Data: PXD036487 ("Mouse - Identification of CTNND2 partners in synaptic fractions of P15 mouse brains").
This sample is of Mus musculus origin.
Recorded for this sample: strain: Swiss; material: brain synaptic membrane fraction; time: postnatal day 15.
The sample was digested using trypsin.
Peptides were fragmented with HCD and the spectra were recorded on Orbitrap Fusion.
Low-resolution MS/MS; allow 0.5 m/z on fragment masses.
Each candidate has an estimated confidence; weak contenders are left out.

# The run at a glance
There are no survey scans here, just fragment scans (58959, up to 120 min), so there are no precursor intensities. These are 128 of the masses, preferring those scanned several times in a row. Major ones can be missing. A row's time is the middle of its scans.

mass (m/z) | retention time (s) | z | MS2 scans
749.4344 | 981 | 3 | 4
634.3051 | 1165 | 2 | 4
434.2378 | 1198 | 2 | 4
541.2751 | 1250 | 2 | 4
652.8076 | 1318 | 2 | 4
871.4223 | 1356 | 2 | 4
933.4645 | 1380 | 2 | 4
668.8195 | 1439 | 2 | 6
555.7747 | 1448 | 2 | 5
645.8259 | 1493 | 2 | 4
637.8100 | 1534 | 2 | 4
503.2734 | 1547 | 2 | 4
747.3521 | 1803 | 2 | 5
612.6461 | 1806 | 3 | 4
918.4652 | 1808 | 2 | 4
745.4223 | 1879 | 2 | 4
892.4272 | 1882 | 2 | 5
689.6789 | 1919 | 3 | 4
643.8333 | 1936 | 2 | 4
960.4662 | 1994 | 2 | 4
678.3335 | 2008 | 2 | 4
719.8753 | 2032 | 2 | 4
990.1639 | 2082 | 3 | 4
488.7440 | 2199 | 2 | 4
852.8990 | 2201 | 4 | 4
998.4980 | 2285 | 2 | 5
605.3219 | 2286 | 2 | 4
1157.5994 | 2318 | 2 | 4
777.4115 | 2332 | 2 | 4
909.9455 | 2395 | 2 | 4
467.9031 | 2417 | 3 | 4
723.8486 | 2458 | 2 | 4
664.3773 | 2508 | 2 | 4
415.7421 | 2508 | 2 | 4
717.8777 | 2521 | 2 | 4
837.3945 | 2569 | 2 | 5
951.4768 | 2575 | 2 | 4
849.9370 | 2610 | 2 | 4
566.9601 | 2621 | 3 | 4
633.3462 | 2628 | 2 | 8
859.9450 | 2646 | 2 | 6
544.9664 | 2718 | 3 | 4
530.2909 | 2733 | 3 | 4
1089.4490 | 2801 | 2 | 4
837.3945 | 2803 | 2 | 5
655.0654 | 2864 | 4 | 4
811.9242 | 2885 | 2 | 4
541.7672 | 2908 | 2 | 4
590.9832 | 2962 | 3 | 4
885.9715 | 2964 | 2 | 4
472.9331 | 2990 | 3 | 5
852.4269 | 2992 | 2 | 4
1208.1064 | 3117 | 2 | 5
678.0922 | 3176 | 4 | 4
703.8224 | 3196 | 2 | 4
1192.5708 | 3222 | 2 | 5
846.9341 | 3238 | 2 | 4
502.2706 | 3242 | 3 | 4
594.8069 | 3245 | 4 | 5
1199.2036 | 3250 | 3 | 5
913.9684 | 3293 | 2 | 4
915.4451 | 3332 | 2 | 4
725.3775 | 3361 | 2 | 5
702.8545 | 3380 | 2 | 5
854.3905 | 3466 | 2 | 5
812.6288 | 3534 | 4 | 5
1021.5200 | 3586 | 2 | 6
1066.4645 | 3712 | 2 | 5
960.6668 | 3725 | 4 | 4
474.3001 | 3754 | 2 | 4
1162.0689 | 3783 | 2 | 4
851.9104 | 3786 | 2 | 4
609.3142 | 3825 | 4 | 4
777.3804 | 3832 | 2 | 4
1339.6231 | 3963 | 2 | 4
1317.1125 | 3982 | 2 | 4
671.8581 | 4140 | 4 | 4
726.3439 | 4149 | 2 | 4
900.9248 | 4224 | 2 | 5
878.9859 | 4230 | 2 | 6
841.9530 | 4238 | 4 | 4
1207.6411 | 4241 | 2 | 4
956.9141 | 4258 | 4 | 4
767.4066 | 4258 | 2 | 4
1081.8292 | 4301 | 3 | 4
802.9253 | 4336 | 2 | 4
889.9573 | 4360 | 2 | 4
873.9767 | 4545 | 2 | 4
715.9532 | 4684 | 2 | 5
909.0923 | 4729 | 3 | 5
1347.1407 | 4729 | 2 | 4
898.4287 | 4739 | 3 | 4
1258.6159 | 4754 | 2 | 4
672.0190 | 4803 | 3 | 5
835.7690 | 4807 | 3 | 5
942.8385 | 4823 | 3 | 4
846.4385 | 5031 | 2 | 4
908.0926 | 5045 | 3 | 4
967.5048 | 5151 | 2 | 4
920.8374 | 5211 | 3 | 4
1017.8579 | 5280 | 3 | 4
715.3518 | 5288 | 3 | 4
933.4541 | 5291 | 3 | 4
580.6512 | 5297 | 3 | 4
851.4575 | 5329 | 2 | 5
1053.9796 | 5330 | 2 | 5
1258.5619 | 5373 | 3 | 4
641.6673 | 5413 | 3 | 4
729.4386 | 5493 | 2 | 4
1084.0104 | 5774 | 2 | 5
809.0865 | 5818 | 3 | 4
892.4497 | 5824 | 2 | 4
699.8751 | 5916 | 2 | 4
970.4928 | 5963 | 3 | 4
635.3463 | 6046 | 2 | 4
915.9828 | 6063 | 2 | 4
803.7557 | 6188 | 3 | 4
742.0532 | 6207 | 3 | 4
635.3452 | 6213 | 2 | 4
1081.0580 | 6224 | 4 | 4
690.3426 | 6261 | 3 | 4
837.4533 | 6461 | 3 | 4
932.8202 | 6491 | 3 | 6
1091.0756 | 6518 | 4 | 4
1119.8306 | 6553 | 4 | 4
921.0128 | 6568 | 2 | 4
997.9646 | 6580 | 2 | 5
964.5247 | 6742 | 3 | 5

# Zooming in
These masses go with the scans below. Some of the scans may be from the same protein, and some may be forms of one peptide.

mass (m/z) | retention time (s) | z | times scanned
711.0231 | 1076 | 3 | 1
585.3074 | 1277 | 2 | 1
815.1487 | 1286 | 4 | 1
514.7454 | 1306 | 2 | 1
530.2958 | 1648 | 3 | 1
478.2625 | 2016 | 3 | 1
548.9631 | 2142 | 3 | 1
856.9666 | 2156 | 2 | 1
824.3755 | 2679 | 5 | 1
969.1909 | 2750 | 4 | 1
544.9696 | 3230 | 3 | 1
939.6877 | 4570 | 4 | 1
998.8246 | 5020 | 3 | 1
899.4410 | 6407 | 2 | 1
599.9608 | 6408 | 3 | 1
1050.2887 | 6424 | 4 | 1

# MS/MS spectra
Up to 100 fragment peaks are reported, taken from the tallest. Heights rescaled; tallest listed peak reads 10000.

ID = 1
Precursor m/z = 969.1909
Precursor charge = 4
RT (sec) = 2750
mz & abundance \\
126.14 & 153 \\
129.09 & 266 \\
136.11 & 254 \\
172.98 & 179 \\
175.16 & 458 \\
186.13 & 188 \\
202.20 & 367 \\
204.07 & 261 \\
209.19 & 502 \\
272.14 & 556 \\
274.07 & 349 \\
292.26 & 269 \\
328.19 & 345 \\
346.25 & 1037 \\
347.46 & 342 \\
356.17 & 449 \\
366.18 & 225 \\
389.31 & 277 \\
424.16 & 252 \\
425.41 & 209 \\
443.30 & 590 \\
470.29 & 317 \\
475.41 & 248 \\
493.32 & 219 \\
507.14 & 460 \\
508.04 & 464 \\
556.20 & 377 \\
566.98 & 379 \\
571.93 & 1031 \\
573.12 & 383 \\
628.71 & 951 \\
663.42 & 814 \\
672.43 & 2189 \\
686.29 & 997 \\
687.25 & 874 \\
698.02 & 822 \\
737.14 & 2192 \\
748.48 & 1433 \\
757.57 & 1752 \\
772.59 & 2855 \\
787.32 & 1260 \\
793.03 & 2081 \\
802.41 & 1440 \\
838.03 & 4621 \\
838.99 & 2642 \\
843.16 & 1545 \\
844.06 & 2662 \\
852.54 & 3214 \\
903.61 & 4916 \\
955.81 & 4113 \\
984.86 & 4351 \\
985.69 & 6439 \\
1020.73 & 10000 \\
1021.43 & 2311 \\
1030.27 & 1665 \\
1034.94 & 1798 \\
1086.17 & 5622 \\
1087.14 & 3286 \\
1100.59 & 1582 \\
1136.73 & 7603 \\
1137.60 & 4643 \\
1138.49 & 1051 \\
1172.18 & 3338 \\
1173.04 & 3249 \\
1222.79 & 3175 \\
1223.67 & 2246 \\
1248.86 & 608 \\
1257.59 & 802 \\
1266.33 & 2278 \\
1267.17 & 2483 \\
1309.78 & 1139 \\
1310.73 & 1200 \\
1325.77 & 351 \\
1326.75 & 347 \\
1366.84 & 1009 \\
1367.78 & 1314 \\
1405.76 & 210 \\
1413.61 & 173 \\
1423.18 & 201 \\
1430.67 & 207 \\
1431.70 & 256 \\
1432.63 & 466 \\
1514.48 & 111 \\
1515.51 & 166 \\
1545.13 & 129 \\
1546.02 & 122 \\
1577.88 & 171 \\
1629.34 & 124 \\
Identified fragments: 175.16 -> y1, 663.42 -> y6, 424.16 -> y8++, 686.29 -> y13++, 737.14 -> y14++, 772.59 -> y15++, 838.03 -> y16++, 903.61 -> y17++, 984.86 -> y18++, 1020.73 -> y19++, 1086.17 -> y20++, 1136.73 -> y21++, 1172.18 -> y22++, 1266.33 -> y24++, 1309.78 -> y25++, 1366.84 -> y26++, 209.19 -> b2, 346.25 -> b3, 443.30 -> b4, 556.20 -> b5, 787.32 -> b8, 507.14 -> b10++, 571.93 -> b11++, 628.71 -> b12++, 1430.67 -> b14, 852.54 -> b17++, 1034.94 -> b20++, 1100.59 -> b21++, 328.19 -> b3-H2O, 793.03 -> b16-H2O++, 672.43 -> b13++ or a7, 1222.79 -> y23++ or y35+++, 136.11 -> immonium Y
Peptide call: AHHPLSGSPEENSSTATMAYMMATPARAEPSNSEASR
Chance of being right: 99%
From: Rho GTPase-activating protein 32 (Arhgap32, Q811P8)

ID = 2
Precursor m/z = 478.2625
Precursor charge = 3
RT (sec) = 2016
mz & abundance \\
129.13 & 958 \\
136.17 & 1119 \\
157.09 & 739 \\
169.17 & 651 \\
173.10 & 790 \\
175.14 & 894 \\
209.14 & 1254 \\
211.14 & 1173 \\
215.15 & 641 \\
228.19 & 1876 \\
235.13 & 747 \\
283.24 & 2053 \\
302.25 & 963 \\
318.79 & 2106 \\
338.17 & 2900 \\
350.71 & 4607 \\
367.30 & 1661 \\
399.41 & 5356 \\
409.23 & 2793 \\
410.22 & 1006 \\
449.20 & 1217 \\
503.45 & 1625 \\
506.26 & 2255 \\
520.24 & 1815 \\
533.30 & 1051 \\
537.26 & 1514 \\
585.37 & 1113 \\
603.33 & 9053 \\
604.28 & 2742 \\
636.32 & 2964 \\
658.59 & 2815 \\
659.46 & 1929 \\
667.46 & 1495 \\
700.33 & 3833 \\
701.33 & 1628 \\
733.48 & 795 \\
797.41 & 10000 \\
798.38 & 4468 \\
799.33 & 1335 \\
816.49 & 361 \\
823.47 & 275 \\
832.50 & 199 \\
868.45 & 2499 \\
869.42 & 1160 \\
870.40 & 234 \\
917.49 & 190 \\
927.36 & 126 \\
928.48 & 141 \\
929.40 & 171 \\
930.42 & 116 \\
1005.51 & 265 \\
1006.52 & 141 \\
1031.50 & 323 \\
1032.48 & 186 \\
Identified fragments: 175.14 -> y1, 506.26 -> y4, 603.33 -> y5, 302.25 -> y5++, 700.33 -> y6, 350.71 -> y6++, 797.41 -> y7, 399.41 -> y7++, 868.45 -> y8, 1005.51 -> y9, 503.45 -> y9++, 667.46 -> y12++, 228.19 -> b2, 283.24 -> b5++, 636.32 -> b6, 318.79 -> b6++, 733.48 -> b7, 367.30 -> b7++, 157.09 -> y1-H2O, 585.37 -> y5-H2O, 211.14 -> b2-NH3, 537.26 -> a5, 604.28 -> y5 isotope, 701.33 -> y6 isotope, 798.38 -> y7 isotope, 869.42 -> y8 isotope, 1006.52 -> y9 isotope
Peptide call: VQSLHAPPPSMIR
Chance of being right: 99%
From: Rho GTPase-activating protein 32 (Arhgap32, Q811P8)

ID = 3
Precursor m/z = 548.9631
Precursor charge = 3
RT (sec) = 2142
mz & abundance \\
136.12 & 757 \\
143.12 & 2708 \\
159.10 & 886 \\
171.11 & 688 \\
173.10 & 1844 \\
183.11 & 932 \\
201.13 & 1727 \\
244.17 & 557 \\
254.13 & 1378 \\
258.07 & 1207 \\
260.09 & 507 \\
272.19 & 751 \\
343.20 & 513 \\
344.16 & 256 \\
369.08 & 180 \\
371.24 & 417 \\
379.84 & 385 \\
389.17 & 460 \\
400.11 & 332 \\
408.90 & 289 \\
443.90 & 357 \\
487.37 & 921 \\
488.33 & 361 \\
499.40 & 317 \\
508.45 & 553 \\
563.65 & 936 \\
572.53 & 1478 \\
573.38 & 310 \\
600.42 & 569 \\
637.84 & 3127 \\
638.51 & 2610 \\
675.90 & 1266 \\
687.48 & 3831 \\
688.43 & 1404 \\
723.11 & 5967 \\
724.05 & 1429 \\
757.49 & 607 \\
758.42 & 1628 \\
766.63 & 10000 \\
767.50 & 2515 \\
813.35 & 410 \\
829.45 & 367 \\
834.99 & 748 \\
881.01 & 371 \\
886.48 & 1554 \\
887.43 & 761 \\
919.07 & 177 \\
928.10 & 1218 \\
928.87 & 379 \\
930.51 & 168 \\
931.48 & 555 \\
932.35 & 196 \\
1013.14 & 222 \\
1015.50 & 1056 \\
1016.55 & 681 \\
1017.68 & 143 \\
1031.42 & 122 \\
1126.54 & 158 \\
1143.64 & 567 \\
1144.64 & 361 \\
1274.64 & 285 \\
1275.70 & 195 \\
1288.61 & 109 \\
Identified fragments: 487.37 -> y4, 600.42 -> y5, 758.42 -> y7, 379.84 -> y7++, 829.45 -> y8, 886.48 -> y9, 443.90 -> y9++, 1015.50 -> y10, 508.45 -> y10++, 1143.64 -> y11, 572.53 -> y11++, 1274.64 -> y12, 637.84 -> y12++, 723.11 -> y14++, 766.63 -> y15++, 201.13 -> b2, 272.19 -> b3, 371.24 -> b4, 408.90 -> b8++, 499.40 -> y10-H2O++, 757.49 -> y15-H2O++, 183.11 -> b2-H2O, 254.13 -> b3-H2O, 173.10 -> a2, 343.20 -> a4, 563.65 -> y11-H2O++ or y11-NH3++, 687.48 -> y6 or y13++, 488.33 -> y4 isotope, 1016.55 -> y10 isotope, 1144.64 -> y11 isotope, 1275.70 -> y12 isotope
Peptide call: ISAVMQEGAASLSRPK
Chance of being right: 99%
From: Rho GTPase-activating protein 32 (Arhgap32, Q811P8)

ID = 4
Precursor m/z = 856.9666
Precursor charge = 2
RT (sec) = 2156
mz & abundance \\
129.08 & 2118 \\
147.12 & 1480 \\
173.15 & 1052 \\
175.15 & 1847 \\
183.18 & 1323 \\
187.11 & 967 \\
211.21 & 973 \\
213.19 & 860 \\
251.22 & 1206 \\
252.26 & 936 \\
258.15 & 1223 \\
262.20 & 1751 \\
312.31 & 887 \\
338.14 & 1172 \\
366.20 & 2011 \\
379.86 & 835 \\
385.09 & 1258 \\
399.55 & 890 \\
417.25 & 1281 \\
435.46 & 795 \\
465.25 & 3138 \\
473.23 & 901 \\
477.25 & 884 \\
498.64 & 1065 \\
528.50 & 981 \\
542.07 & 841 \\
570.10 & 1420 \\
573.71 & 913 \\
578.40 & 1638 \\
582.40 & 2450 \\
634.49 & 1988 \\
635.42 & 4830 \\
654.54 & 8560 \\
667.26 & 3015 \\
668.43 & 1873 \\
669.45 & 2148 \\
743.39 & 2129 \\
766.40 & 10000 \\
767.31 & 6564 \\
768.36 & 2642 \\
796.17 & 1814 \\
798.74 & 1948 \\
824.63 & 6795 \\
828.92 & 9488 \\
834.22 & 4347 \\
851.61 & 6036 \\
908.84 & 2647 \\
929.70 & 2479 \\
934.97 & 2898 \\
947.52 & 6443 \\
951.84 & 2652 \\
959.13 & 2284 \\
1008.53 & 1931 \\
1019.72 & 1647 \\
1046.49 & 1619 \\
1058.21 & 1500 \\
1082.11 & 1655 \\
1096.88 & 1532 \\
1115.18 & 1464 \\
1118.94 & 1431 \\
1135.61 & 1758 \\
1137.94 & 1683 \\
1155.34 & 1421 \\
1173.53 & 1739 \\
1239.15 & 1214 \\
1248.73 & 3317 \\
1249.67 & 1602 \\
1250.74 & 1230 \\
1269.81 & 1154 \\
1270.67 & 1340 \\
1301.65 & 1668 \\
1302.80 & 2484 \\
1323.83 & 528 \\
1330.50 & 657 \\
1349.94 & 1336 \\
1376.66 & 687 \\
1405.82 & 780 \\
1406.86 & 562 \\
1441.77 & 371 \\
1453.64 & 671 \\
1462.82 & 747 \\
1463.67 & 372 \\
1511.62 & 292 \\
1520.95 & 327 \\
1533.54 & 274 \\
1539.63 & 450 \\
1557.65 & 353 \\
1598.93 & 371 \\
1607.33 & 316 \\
Identified fragments: 175.15 -> y1, 669.45 -> y5, 766.40 -> y6, 1135.61 -> y9, 1248.73 -> y10, 1462.82 -> y12, 251.22 -> b2, 366.20 -> b3, 465.25 -> b4, 578.40 -> b5, 947.52 -> b8, 1520.95 -> b13-H2O, 338.14 -> y2 or a3, 1249.67 -> y10 isotope, 1463.67 -> y12 isotope
Peptide call: IHDVIQQLPPPHYR
Chance of being right: 99%
From: Rho GTPase-activating protein 32 (Arhgap32, Q811P8)

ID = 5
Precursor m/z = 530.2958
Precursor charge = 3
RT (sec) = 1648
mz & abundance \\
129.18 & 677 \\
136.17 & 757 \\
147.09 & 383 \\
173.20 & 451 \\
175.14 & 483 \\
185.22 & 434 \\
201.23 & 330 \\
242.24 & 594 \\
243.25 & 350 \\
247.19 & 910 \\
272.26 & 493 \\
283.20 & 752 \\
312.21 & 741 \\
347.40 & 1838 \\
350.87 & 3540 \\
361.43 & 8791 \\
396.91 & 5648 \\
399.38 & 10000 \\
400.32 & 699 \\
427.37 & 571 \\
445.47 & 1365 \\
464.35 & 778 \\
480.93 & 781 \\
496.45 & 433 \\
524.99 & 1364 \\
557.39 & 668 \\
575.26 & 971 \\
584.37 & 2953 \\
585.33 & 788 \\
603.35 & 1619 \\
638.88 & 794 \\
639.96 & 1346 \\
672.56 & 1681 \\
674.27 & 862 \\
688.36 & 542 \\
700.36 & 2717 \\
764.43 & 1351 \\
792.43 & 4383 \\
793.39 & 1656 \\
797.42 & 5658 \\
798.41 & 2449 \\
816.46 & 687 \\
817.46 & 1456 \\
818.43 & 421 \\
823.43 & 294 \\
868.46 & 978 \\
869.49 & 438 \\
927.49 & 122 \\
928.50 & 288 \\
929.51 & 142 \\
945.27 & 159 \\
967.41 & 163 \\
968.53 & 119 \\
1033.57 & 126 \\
Compared with scan 2, the neutral mass is about 156.10 Da heavier. The peaks in common include scan 2's y1, y5, y6, y6++, y7, y7++ and y8. Moved by the same mass, divided by the ion's charge: that scan's b5++ to 361.43 (b6++ here), b6 to 792.43 (b7 here), b6++ to 396.91 (b7++ here).
Identified fragments: 175.14 -> y1, 603.35 -> y5, 700.36 -> y6, 350.87 -> y6++, 797.42 -> y7, 399.38 -> y7++, 868.46 -> y8, 584.37 -> b5, 361.43 -> b6++, 792.43 -> b7, 396.91 -> b7++, 764.43 -> a7, 445.47 -> b8++ or y12+++, 793.39 -> b7 isotope, 798.41 -> y7 isotope, 869.49 -> y8 isotope
Peptide call: RVQSLHAPPPSMIR
Chance of being right: 99%
From: Rho GTPase-activating protein 32 (Arhgap32, Q811P8)

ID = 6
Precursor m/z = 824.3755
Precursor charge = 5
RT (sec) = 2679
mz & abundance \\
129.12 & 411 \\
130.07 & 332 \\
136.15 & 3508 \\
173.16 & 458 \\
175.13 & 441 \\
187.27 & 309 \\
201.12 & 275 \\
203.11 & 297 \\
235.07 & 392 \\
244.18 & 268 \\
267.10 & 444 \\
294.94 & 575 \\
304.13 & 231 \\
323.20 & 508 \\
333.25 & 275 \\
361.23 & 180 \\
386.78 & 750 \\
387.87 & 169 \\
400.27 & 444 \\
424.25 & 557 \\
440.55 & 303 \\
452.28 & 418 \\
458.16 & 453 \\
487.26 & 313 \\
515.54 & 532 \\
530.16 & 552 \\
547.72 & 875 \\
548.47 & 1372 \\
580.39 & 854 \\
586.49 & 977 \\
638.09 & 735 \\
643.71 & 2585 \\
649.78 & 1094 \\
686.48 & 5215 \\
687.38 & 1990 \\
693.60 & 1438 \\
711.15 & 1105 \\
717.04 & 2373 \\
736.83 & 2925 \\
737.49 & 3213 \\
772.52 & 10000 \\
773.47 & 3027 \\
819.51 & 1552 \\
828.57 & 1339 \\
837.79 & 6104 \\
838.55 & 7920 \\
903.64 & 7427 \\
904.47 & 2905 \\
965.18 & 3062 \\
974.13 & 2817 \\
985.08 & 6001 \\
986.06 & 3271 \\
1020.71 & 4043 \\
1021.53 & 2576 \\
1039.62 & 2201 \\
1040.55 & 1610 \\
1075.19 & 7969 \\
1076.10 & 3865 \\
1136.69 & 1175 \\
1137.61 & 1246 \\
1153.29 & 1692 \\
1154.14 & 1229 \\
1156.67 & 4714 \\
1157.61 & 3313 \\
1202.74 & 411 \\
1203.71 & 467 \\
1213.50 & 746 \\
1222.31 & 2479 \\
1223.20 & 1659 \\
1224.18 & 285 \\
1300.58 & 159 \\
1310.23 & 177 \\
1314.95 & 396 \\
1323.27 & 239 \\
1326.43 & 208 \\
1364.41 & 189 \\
Identified fragments: 175.13 -> y1, 333.25 -> y3, 1203.71 -> y11, 638.09 -> y12++, 736.83 -> y14++, 772.52 -> y15++, 903.64 -> y17++, 985.08 -> y18++, 1020.71 -> y19++, 1136.69 -> y21++, 452.28 -> b4, 400.27 -> b7++, 974.13 -> b19++, 649.78 -> b19+++, 1039.62 -> b20++, 1075.19 -> b21++, 717.04 -> b21+++, 1156.67 -> b22++, 1222.31 -> b23++, 1323.27 -> b25++, 965.18 -> b19-H2O++, 686.48 -> b6 or y13++, 693.60 -> b13++ or b20+++, 837.79 -> b16++ or y16++, 136.15 -> immonium Y
Peptide call: DKAHHPLSGSPEENSSTATMAYMMATPARAEPSNSEASR as its M+1 isotope
Chance of being right: 98%
From: Rho GTPase-activating protein 32 (Arhgap32, Q811P8)

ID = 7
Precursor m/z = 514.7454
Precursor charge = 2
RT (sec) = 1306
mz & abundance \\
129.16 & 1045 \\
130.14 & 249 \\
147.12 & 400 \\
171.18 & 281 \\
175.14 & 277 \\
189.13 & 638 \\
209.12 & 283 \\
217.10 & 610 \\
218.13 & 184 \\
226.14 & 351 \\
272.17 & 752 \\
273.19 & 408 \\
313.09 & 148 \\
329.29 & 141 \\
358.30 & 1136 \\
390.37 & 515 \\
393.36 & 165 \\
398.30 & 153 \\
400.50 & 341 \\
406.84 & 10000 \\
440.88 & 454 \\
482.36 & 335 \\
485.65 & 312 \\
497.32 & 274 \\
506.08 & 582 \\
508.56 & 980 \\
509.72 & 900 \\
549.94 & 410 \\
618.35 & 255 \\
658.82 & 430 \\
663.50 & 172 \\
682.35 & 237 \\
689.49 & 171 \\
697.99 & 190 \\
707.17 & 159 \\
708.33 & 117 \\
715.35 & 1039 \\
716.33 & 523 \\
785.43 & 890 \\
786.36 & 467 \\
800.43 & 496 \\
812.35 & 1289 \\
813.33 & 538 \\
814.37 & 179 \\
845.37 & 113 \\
Identified fragments: 175.14 -> y1, 272.17 -> y2, 618.35 -> y6, 715.35 -> y7, 358.30 -> y7++, 812.35 -> y8, 406.84 -> y8++, 217.10 -> b2, 482.36 -> b5, 682.35 -> b7-H2O, 189.13 -> a2, 716.33 -> y7 isotope, 813.33 -> y8 isotope
Peptide call: SEPPASMGPR
Chance of being right: 99%
From: Rho GTPase-activating protein 32 (Arhgap32, Q811P8)

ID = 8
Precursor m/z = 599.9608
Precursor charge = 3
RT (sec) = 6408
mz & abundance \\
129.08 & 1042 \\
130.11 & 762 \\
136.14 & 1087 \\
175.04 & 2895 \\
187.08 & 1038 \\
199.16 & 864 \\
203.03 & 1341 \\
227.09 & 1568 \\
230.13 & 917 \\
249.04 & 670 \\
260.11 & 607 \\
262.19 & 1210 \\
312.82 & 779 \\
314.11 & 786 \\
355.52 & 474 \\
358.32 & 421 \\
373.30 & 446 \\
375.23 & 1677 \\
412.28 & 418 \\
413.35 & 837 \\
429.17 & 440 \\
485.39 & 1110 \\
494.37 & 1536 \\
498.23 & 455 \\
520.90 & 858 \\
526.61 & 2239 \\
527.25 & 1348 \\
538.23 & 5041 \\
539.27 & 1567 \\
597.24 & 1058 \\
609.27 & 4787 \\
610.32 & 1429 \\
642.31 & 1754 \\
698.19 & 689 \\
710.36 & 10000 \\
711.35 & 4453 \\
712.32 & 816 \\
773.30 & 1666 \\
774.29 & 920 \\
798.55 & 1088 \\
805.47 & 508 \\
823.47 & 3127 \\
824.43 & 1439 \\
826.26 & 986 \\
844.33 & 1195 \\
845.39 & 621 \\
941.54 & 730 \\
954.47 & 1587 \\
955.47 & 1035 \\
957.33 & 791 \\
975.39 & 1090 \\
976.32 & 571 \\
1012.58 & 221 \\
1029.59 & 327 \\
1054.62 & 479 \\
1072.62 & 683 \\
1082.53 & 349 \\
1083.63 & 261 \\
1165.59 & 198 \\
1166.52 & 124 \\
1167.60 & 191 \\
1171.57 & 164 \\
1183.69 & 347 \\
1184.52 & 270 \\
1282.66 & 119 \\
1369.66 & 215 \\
Identified fragments: 262.19 -> y2, 375.23 -> y3, 538.23 -> y4, 609.27 -> y5, 710.36 -> y6, 823.47 -> y7, 412.28 -> y7++, 954.47 -> y8, 1082.53 -> y9, 1183.69 -> y10, 1282.66 -> y11, 642.31 -> y11++, 1369.66 -> y12, 798.55 -> y14++, 203.03 -> b2, 429.17 -> b4, 844.33 -> b8, 975.39 -> b9, 805.47 -> y7-H2O, 1165.59 -> y10-H2O, 498.23 -> b5-H2O, 597.24 -> b6-H2O, 698.19 -> b7-H2O, 826.26 -> b8-H2O, 957.33 -> b9-H2O, 175.04 -> y1 or a2, 136.14 -> immonium Y, 539.27 -> y4 isotope, 610.32 -> y5 isotope, 711.35 -> y6 isotope, 824.43 -> y7 isotope, 845.39 -> b8 isotope, 955.47 -> y8 isotope, 976.32 -> b9 isotope, 1083.63 -> y9 isotope, 1166.52 -> y10-H2O isotope, 1184.52 -> y10 isotope
Peptide call: DSPESVTQMLTAYLSR
Chance of being right: 99%
From: Rho GTPase-activating protein 32 (Arhgap32, Q811P8)

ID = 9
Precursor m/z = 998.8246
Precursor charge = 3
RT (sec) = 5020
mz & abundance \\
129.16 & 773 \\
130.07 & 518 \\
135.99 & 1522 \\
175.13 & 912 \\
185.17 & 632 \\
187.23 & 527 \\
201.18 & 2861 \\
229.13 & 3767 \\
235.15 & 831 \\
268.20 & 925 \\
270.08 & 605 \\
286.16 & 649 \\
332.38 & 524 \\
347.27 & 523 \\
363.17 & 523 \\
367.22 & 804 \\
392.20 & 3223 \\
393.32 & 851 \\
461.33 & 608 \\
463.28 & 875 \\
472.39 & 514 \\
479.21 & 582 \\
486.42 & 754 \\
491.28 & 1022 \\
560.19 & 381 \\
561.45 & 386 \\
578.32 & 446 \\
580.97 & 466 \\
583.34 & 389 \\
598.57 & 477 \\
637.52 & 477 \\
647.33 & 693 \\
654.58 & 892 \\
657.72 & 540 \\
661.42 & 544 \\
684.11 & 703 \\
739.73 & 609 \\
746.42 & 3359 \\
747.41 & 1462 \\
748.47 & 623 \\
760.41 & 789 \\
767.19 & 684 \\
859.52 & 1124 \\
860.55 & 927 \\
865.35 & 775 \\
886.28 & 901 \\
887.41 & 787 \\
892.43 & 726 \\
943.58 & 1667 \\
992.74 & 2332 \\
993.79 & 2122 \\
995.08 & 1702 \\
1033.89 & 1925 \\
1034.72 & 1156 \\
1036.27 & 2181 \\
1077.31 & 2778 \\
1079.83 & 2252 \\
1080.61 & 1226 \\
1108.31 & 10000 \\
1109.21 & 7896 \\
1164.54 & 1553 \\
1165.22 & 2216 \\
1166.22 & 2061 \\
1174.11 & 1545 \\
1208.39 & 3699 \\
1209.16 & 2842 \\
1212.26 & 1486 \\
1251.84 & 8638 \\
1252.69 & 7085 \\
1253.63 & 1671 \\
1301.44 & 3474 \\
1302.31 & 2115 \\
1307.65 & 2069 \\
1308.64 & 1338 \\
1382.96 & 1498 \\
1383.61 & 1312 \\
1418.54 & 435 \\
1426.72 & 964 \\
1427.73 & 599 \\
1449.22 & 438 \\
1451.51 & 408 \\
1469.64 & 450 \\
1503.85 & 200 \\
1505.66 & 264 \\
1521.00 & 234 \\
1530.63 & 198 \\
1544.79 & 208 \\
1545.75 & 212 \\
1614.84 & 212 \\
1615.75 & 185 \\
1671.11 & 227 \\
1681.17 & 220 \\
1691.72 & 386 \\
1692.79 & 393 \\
Identified fragments: 175.13 -> y1, 486.42 -> y4, 746.42 -> y6, 859.52 -> y7, 1383.61 -> y25++, 229.13 -> b2, 392.20 -> b3, 491.28 -> b4, 578.32 -> b5, 560.19 -> b5-H2O, 647.33 -> b6-H2O, 1164.54 -> b22-H2O++, 201.18 -> a2, 463.28 -> a4, 135.99 -> immonium Y, 393.32 -> b3 isotope, 747.41 -> y6 isotope
Peptide call: VEYVSSLGSSVRNPCCPEDILPYPTIR
Chance of being right: 99%
From: Rho GTPase-activating protein 32 (Arhgap32, Q811P8)

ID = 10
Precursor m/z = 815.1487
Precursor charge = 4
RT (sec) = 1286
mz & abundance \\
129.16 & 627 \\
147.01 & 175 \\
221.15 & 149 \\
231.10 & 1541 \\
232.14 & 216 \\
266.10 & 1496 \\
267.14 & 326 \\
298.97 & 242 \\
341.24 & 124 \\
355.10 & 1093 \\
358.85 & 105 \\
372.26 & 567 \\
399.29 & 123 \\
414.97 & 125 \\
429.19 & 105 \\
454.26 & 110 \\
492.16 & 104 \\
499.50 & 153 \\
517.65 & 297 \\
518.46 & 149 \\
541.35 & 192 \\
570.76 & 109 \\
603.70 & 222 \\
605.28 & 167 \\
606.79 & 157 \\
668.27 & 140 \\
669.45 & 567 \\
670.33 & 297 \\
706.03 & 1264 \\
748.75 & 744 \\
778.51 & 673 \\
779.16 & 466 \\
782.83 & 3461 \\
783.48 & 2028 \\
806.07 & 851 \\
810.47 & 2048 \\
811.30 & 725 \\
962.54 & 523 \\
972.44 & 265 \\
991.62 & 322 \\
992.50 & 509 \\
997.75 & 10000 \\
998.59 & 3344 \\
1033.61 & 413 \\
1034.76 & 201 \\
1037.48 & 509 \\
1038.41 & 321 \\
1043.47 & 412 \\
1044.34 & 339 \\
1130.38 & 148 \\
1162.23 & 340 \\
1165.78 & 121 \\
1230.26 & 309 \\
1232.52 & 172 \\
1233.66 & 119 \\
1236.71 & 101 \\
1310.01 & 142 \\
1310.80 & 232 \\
Identified fragments: 372.26 -> y3, 669.45 -> y6, 997.75 -> y9, 1043.47 -> y28+++, 266.10 -> b2, 1230.26 -> b22++, 129.16 -> y1-H2O, 355.10 -> b6++ or y3-NH3, 810.47 -> p-H2O++++, 670.33 -> y6 isotope, 998.59 -> y9 isotope
Peptide call: KHPESEFDRAHHHGGYGSTQAEKPSLPQK as its M+2 isotope
Chance of being right: 90%
From: Rho GTPase-activating protein 32 (Arhgap32, Q811P8)

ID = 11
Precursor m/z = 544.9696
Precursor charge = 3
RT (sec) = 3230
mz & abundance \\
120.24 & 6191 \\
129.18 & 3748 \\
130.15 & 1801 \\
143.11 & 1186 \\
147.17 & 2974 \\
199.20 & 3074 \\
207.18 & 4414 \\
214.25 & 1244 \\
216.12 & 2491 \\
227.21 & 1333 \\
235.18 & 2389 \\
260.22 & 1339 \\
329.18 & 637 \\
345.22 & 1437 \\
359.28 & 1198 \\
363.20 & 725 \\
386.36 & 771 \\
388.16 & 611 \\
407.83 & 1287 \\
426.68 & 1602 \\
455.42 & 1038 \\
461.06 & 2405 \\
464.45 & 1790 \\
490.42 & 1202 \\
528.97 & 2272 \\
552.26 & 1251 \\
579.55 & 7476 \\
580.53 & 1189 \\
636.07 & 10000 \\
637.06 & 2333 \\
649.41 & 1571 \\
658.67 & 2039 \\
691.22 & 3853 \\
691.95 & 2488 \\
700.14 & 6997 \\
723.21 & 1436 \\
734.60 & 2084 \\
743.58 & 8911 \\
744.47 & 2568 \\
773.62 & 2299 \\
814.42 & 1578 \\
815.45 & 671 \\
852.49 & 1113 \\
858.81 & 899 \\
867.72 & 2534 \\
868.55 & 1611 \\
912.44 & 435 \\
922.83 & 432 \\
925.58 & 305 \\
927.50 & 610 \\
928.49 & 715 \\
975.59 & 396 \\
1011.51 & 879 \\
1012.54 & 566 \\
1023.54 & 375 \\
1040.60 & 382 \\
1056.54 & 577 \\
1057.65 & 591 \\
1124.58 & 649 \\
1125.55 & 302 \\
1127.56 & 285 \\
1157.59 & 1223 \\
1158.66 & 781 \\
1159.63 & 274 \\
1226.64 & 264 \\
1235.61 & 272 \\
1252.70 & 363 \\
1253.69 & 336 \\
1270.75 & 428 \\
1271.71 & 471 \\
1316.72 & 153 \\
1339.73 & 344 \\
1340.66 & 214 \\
Identified fragments: 147.17 -> y1, 260.22 -> y2, 359.28 -> y3, 814.42 -> y7, 407.83 -> y7++, 927.50 -> y8, 464.45 -> y8++, 1056.54 -> y9, 528.97 -> y9++, 1157.59 -> y10, 579.55 -> y10++, 1270.75 -> y11, 636.07 -> y11++, 700.14 -> y12++, 743.58 -> y13++, 235.18 -> b2, 363.20 -> b3, 129.18 -> y1-H2O, 455.42 -> y8-H2O++, 1252.70 -> y11-H2O, 345.22 -> b3-H2O, 207.18 -> a2, 120.24 -> immonium F, 815.45 -> y7 isotope, 1158.66 -> y10 isotope, 1253.69 -> y11-H2O isotope
Peptide call: FSQLTELPRSDVLK
Chance of being right: 99%
From: Rho GTPase-activating protein 32 (Arhgap32, Q811P8)

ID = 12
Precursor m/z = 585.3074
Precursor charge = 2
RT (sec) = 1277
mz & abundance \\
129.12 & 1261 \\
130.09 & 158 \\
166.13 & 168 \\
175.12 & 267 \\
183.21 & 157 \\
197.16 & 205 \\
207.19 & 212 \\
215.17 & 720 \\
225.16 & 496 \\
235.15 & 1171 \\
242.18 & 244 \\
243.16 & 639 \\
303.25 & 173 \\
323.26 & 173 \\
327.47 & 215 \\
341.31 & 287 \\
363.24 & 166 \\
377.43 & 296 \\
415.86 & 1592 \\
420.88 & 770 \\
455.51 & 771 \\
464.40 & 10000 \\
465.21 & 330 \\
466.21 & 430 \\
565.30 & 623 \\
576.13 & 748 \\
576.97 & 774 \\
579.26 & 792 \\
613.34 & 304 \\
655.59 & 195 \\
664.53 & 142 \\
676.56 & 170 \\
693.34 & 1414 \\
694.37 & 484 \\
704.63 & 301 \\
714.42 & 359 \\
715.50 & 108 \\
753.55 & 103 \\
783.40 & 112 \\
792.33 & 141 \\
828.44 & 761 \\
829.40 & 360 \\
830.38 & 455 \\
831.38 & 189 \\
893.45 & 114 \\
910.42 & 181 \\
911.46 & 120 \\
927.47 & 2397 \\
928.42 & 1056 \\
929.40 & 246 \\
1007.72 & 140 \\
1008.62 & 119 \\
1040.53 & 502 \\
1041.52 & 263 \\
Identified fragments: 175.12 -> y1, 466.21 -> y4, 565.30 -> y5, 693.34 -> y6, 830.38 -> y7, 415.86 -> y7++, 927.47 -> y8, 464.40 -> y8++, 243.16 -> b2, 225.16 -> b2-H2O, 215.17 -> a2, 694.37 -> y6 isotope, 831.38 -> y7 isotope, 928.42 -> y8 isotope
Peptide call: LEPHQVYGAR
Chance of being right: 99%
From: Rho GTPase-activating protein 32 (Arhgap32, Q811P8)

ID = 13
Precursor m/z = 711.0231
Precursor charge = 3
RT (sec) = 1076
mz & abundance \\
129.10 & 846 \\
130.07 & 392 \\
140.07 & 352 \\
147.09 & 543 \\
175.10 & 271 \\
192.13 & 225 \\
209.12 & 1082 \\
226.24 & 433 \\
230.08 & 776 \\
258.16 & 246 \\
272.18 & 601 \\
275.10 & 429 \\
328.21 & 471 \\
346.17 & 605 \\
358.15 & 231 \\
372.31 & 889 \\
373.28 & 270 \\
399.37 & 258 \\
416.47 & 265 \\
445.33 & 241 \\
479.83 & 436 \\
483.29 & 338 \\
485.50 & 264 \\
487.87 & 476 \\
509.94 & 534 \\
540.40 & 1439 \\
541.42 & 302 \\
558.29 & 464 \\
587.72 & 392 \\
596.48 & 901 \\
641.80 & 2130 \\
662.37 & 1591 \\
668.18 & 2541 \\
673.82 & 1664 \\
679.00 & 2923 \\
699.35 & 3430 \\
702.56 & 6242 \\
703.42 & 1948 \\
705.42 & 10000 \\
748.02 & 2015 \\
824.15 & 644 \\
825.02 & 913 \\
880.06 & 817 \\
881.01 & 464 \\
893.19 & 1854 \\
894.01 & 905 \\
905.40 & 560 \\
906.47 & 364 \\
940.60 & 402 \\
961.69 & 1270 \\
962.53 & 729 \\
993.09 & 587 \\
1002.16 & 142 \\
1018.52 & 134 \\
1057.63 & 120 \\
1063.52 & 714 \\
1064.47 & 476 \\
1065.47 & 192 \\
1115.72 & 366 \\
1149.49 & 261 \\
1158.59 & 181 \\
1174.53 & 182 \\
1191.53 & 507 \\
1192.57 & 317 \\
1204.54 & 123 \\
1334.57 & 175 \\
Identified fragments: 147.09 -> y1, 275.10 -> y2, 372.31 -> y3, 485.50 -> y4, 399.37 -> y7++, 893.19 -> y17++, 961.69 -> y18++, 641.80 -> y18+++, 209.12 -> b2, 346.17 -> b3, 483.29 -> b4, 540.40 -> b5, 1204.54 -> b12, 880.06 -> b17++, 662.37 -> b19+++, 129.10 -> y1-H2O, 258.16 -> y2-NH3, 328.21 -> b3-H2O, 558.29 -> b11-H2O++, 373.28 -> y3 isotope, 541.42 -> b5 isotope
Peptide call: AHHHGGYGSTQAEKPSLPQK as its M+1 isotope
Chance of being right: 98%
From: Rho GTPase-activating protein 32 (Arhgap32, Q811P8)

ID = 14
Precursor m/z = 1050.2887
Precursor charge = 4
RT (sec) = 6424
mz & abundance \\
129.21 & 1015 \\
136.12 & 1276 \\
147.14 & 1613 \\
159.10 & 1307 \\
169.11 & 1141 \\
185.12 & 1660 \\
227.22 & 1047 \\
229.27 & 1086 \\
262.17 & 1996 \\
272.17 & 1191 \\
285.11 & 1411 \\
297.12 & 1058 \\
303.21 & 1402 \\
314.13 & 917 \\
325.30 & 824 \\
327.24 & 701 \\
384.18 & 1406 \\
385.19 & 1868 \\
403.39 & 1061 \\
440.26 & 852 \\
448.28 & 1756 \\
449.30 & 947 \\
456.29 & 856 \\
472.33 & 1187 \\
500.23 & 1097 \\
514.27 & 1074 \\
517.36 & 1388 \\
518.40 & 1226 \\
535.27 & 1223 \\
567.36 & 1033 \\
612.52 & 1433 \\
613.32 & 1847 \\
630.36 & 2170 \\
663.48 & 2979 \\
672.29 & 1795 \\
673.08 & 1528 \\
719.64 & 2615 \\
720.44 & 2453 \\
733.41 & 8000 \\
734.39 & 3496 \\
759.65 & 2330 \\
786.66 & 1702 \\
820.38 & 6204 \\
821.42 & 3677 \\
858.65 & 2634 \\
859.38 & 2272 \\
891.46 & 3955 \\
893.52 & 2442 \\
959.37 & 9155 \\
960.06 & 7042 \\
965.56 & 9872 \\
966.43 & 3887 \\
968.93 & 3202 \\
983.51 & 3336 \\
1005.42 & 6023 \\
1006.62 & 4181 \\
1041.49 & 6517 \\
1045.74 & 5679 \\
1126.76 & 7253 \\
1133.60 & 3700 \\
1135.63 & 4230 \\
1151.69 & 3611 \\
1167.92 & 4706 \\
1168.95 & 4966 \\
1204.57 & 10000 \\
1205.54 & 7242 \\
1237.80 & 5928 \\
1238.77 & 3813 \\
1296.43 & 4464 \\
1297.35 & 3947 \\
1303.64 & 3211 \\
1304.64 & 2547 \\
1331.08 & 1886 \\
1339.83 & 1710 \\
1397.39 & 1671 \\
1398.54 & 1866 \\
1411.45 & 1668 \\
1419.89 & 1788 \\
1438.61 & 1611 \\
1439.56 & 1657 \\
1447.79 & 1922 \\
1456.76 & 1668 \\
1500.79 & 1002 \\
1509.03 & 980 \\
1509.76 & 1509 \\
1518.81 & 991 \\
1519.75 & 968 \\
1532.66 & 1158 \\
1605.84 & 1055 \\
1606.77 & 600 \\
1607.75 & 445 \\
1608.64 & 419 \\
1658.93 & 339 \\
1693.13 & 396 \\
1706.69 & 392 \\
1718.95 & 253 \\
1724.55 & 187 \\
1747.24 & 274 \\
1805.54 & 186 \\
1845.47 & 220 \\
Identified fragments: 147.14 -> y1, 262.17 -> y2, 448.28 -> y3, 535.27 -> y4, 733.41 -> y6, 820.38 -> y7, 891.46 -> y8, 1005.42 -> y9, 1133.60 -> y10, 567.36 -> y10++, 1204.57 -> y11, 1303.64 -> y12, 1518.81 -> y14, 1605.84 -> y15, 185.12 -> b2, 272.17 -> b3, 630.36 -> b6, 1456.76 -> b14, 1167.92 -> b22++, 1296.43 -> b25++, 1339.83 -> b26++, 1532.66 -> b30++, 129.21 -> y1-H2O, 1500.79 -> y14-H2O, 385.19 -> b4-H2O, 500.23 -> b5-NH3, 613.32 -> b6-NH3, 1237.80 -> b24-H2O++, 517.36 -> b5 or y4-H2O, 159.10 -> immonium W, 734.39 -> y6 isotope, 821.42 -> y7 isotope, 1205.54 -> y11 isotope, 1304.64 -> y12 isotope, 1519.75 -> y14 isotope, 1606.77 -> y15 isotope
Peptide call: SPSMNISEPISVTLPPRVSEVIGTVSNTVAQNASPTSWDK as its M+2 isotope
Chance of being right: 95%
From: Rho GTPase-activating protein 32 (Arhgap32, Q811P8)

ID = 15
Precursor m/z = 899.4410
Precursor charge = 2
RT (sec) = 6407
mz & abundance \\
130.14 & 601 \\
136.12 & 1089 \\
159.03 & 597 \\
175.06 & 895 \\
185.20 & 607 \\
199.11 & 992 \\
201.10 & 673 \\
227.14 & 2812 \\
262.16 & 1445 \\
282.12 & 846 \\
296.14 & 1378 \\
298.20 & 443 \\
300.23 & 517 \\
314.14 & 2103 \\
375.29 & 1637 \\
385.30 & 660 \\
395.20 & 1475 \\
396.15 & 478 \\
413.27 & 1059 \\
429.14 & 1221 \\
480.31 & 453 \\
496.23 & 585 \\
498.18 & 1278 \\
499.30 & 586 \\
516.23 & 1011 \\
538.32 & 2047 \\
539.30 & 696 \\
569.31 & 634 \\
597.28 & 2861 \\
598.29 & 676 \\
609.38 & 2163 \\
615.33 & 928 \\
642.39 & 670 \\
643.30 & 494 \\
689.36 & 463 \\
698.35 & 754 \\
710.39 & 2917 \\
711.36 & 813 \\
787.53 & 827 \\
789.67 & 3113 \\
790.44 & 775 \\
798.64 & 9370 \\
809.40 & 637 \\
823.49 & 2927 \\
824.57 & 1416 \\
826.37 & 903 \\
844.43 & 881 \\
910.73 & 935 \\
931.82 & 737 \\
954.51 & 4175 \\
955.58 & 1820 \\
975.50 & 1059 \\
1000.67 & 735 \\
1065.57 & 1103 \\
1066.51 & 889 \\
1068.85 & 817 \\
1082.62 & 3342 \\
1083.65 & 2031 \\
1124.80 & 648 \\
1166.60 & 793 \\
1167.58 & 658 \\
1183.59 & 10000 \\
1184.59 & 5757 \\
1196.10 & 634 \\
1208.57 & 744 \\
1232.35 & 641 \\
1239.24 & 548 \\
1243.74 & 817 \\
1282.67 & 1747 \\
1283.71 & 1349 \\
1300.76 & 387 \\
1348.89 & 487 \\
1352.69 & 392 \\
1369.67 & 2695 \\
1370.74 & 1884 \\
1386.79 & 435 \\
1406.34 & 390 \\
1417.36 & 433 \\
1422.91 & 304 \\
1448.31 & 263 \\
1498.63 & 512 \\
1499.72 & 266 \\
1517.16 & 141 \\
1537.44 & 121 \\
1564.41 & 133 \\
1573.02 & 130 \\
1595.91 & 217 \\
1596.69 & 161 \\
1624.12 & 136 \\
Same neutral mass as scan 8, at another charge and at about the same time. The peaks in common include that scan's y6, y7, y8, y9, y10, y11, y12 and y14++.
Identified fragments: 262.16 -> y2, 375.29 -> y3, 538.32 -> y4, 609.38 -> y5, 710.39 -> y6, 823.49 -> y7, 954.51 -> y8, 1082.62 -> y9, 1183.59 -> y10, 1282.67 -> y11, 1369.67 -> y12, 1498.63 -> y13, 1595.91 -> y14, 798.64 -> y14++, 300.23 -> b3, 429.14 -> b4, 516.23 -> b5, 615.33 -> b6, 844.43 -> b8, 975.50 -> b9, 1065.57 -> y9-NH3, 1166.60 -> y10-NH3, 1352.69 -> y12-NH3, 789.67 -> y14-H2O++, 185.20 -> b2-H2O, 282.12 -> b3-H2O, 498.18 -> b5-H2O, 597.28 -> b6-H2O, 698.35 -> b7-H2O, 826.37 -> b8-H2O, 175.06 -> a2 or y1, 136.12 -> immonium Y, 539.30 -> y4 isotope, 711.36 -> y6 isotope, 824.57 -> y7 isotope, 955.58 -> y8 isotope, 1066.51 -> y9-NH3 isotope, 1083.65 -> y9 isotope, 1167.58 -> y10-NH3 isotope, 1184.59 -> y10 isotope, 1283.71 -> y11 isotope, 1370.74 -> y12 isotope, 1499.72 -> y13 isotope
Peptide call: DSPESVTQMLTAYLSR
Chance of being right: 99%
From: Rho GTPase-activating protein 32 (Arhgap32, Q811P8)

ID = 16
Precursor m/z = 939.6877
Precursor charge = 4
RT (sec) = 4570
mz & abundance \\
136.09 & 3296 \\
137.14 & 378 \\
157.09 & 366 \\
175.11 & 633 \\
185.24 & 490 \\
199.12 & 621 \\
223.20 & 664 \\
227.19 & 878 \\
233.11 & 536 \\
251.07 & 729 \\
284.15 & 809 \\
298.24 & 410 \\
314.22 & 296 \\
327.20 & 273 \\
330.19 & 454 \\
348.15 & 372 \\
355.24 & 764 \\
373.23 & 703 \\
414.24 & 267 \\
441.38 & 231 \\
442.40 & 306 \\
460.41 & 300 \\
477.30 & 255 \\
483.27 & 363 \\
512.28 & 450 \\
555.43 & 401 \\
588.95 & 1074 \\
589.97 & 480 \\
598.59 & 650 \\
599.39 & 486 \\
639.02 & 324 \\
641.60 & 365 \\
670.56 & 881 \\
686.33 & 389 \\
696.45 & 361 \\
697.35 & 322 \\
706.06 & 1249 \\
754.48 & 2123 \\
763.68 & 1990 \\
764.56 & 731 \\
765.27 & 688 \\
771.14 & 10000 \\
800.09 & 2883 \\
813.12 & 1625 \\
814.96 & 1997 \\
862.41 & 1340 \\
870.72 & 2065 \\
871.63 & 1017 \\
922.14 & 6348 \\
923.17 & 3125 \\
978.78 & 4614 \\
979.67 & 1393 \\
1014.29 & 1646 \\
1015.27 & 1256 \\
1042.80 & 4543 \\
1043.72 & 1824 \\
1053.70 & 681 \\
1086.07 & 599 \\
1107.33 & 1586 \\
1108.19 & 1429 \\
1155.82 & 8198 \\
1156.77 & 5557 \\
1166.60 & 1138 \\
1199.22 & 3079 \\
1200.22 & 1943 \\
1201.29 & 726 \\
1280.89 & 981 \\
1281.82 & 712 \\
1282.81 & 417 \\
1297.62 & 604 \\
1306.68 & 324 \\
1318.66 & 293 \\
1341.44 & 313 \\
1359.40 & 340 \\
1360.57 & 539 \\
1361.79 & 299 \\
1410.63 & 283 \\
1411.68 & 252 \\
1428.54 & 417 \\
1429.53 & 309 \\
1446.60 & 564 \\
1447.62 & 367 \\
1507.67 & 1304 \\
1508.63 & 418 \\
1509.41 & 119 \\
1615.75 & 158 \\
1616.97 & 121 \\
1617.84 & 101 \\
Identified fragments: 175.11 -> y1, 460.41 -> y7++, 588.95 -> y10++, 706.06 -> y12++, 763.68 -> y13++, 813.12 -> y14++, 870.72 -> y15++, 922.14 -> y16++, 978.78 -> y17++, 1014.29 -> y18++, 1042.80 -> y19++, 1107.33 -> y20++, 1155.82 -> y21++, 771.14 -> y21+++, 1199.22 -> y22++, 800.09 -> y22+++, 1280.89 -> y23++, 251.07 -> b2, 348.15 -> b3, 1359.40 -> b12, 1446.60 -> b13, 1507.67 -> y13-H2O, 233.11 -> b2-H2O, 330.19 -> b3-H2O, 1341.44 -> b12-H2O, 1428.54 -> b13-H2O, 1360.57 -> b26-H2O++, 223.20 -> a2, 483.27 -> a4, 670.56 -> y11++ or y18-H2O+++, 754.48 -> b7-H2O or y13-H2O++, 136.09 -> immonium Y, 1429.53 -> b13-H2O isotope, 1447.62 -> b13 isotope, 1508.63 -> y13-H2O isotope
Peptide call: YSPYSSSSSSYYSPEGALCDVDAYGTVQLRPLHR
Chance of being right: 99%
From: Rho GTPase-activating protein 32 (Arhgap32, Q811P8)

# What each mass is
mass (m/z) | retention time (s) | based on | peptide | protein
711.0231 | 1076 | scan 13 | AHHHGGYGSTQAEKPSLPQK as its M+1 isotope | Arhgap32
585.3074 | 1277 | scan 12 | LEPHQVYGAR | Arhgap32
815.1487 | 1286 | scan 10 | KHPESEFDRAHHHGGYGSTQAEKPSLPQK as its M+2 isotope | Arhgap32
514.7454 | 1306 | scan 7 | SEPPASMGPR | Arhgap32
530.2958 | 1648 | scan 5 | RVQSLHAPPPSMIR | Arhgap32
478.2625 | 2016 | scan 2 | VQSLHAPPPSMIR | Arhgap32
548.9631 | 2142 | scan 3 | ISAVMQEGAASLSRPK | Arhgap32
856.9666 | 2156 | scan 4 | IHDVIQQLPPPHYR | Arhgap32
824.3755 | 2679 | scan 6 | DKAHHPLSGSPEENSSTATMAYMMATPARAEPSNSEASR as its M+1 isotope | Arhgap32
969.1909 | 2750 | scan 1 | AHHPLSGSPEENSSTATMAYMMATPARAEPSNSEASR | Arhgap32
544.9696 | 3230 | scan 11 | FSQLTELPRSDVLK | Arhgap32
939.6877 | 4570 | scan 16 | YSPYSSSSSSYYSPEGALCDVDAYGTVQLRPLHR | Arhgap32
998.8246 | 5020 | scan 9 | VEYVSSLGSSVRNPCCPEDILPYPTIR | Arhgap32
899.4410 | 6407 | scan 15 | DSPESVTQMLTAYLSR | Arhgap32
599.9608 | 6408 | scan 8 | DSPESVTQMLTAYLSR | Arhgap32
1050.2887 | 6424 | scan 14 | SPSMNISEPISVTLPPRVSEVIGTVSNTVAQNASPTSWDK as its M+2 isotope | Arhgap32

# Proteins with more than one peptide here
- Scans 1, 2, 3, 4, 5, 6, 7, 8, 9, 10, 11, 12, 13, 14, 15 and 16: 15 peptides of Rho GTPase-activating protein 32 (Arhgap32, Q811P8). These scans cover residues 192-221, 482-495, 571-586, 902-941, 1246-1284, 1517-1536, 1558-1598, 1653-1686 and 1833-1861 of its 2089 residues.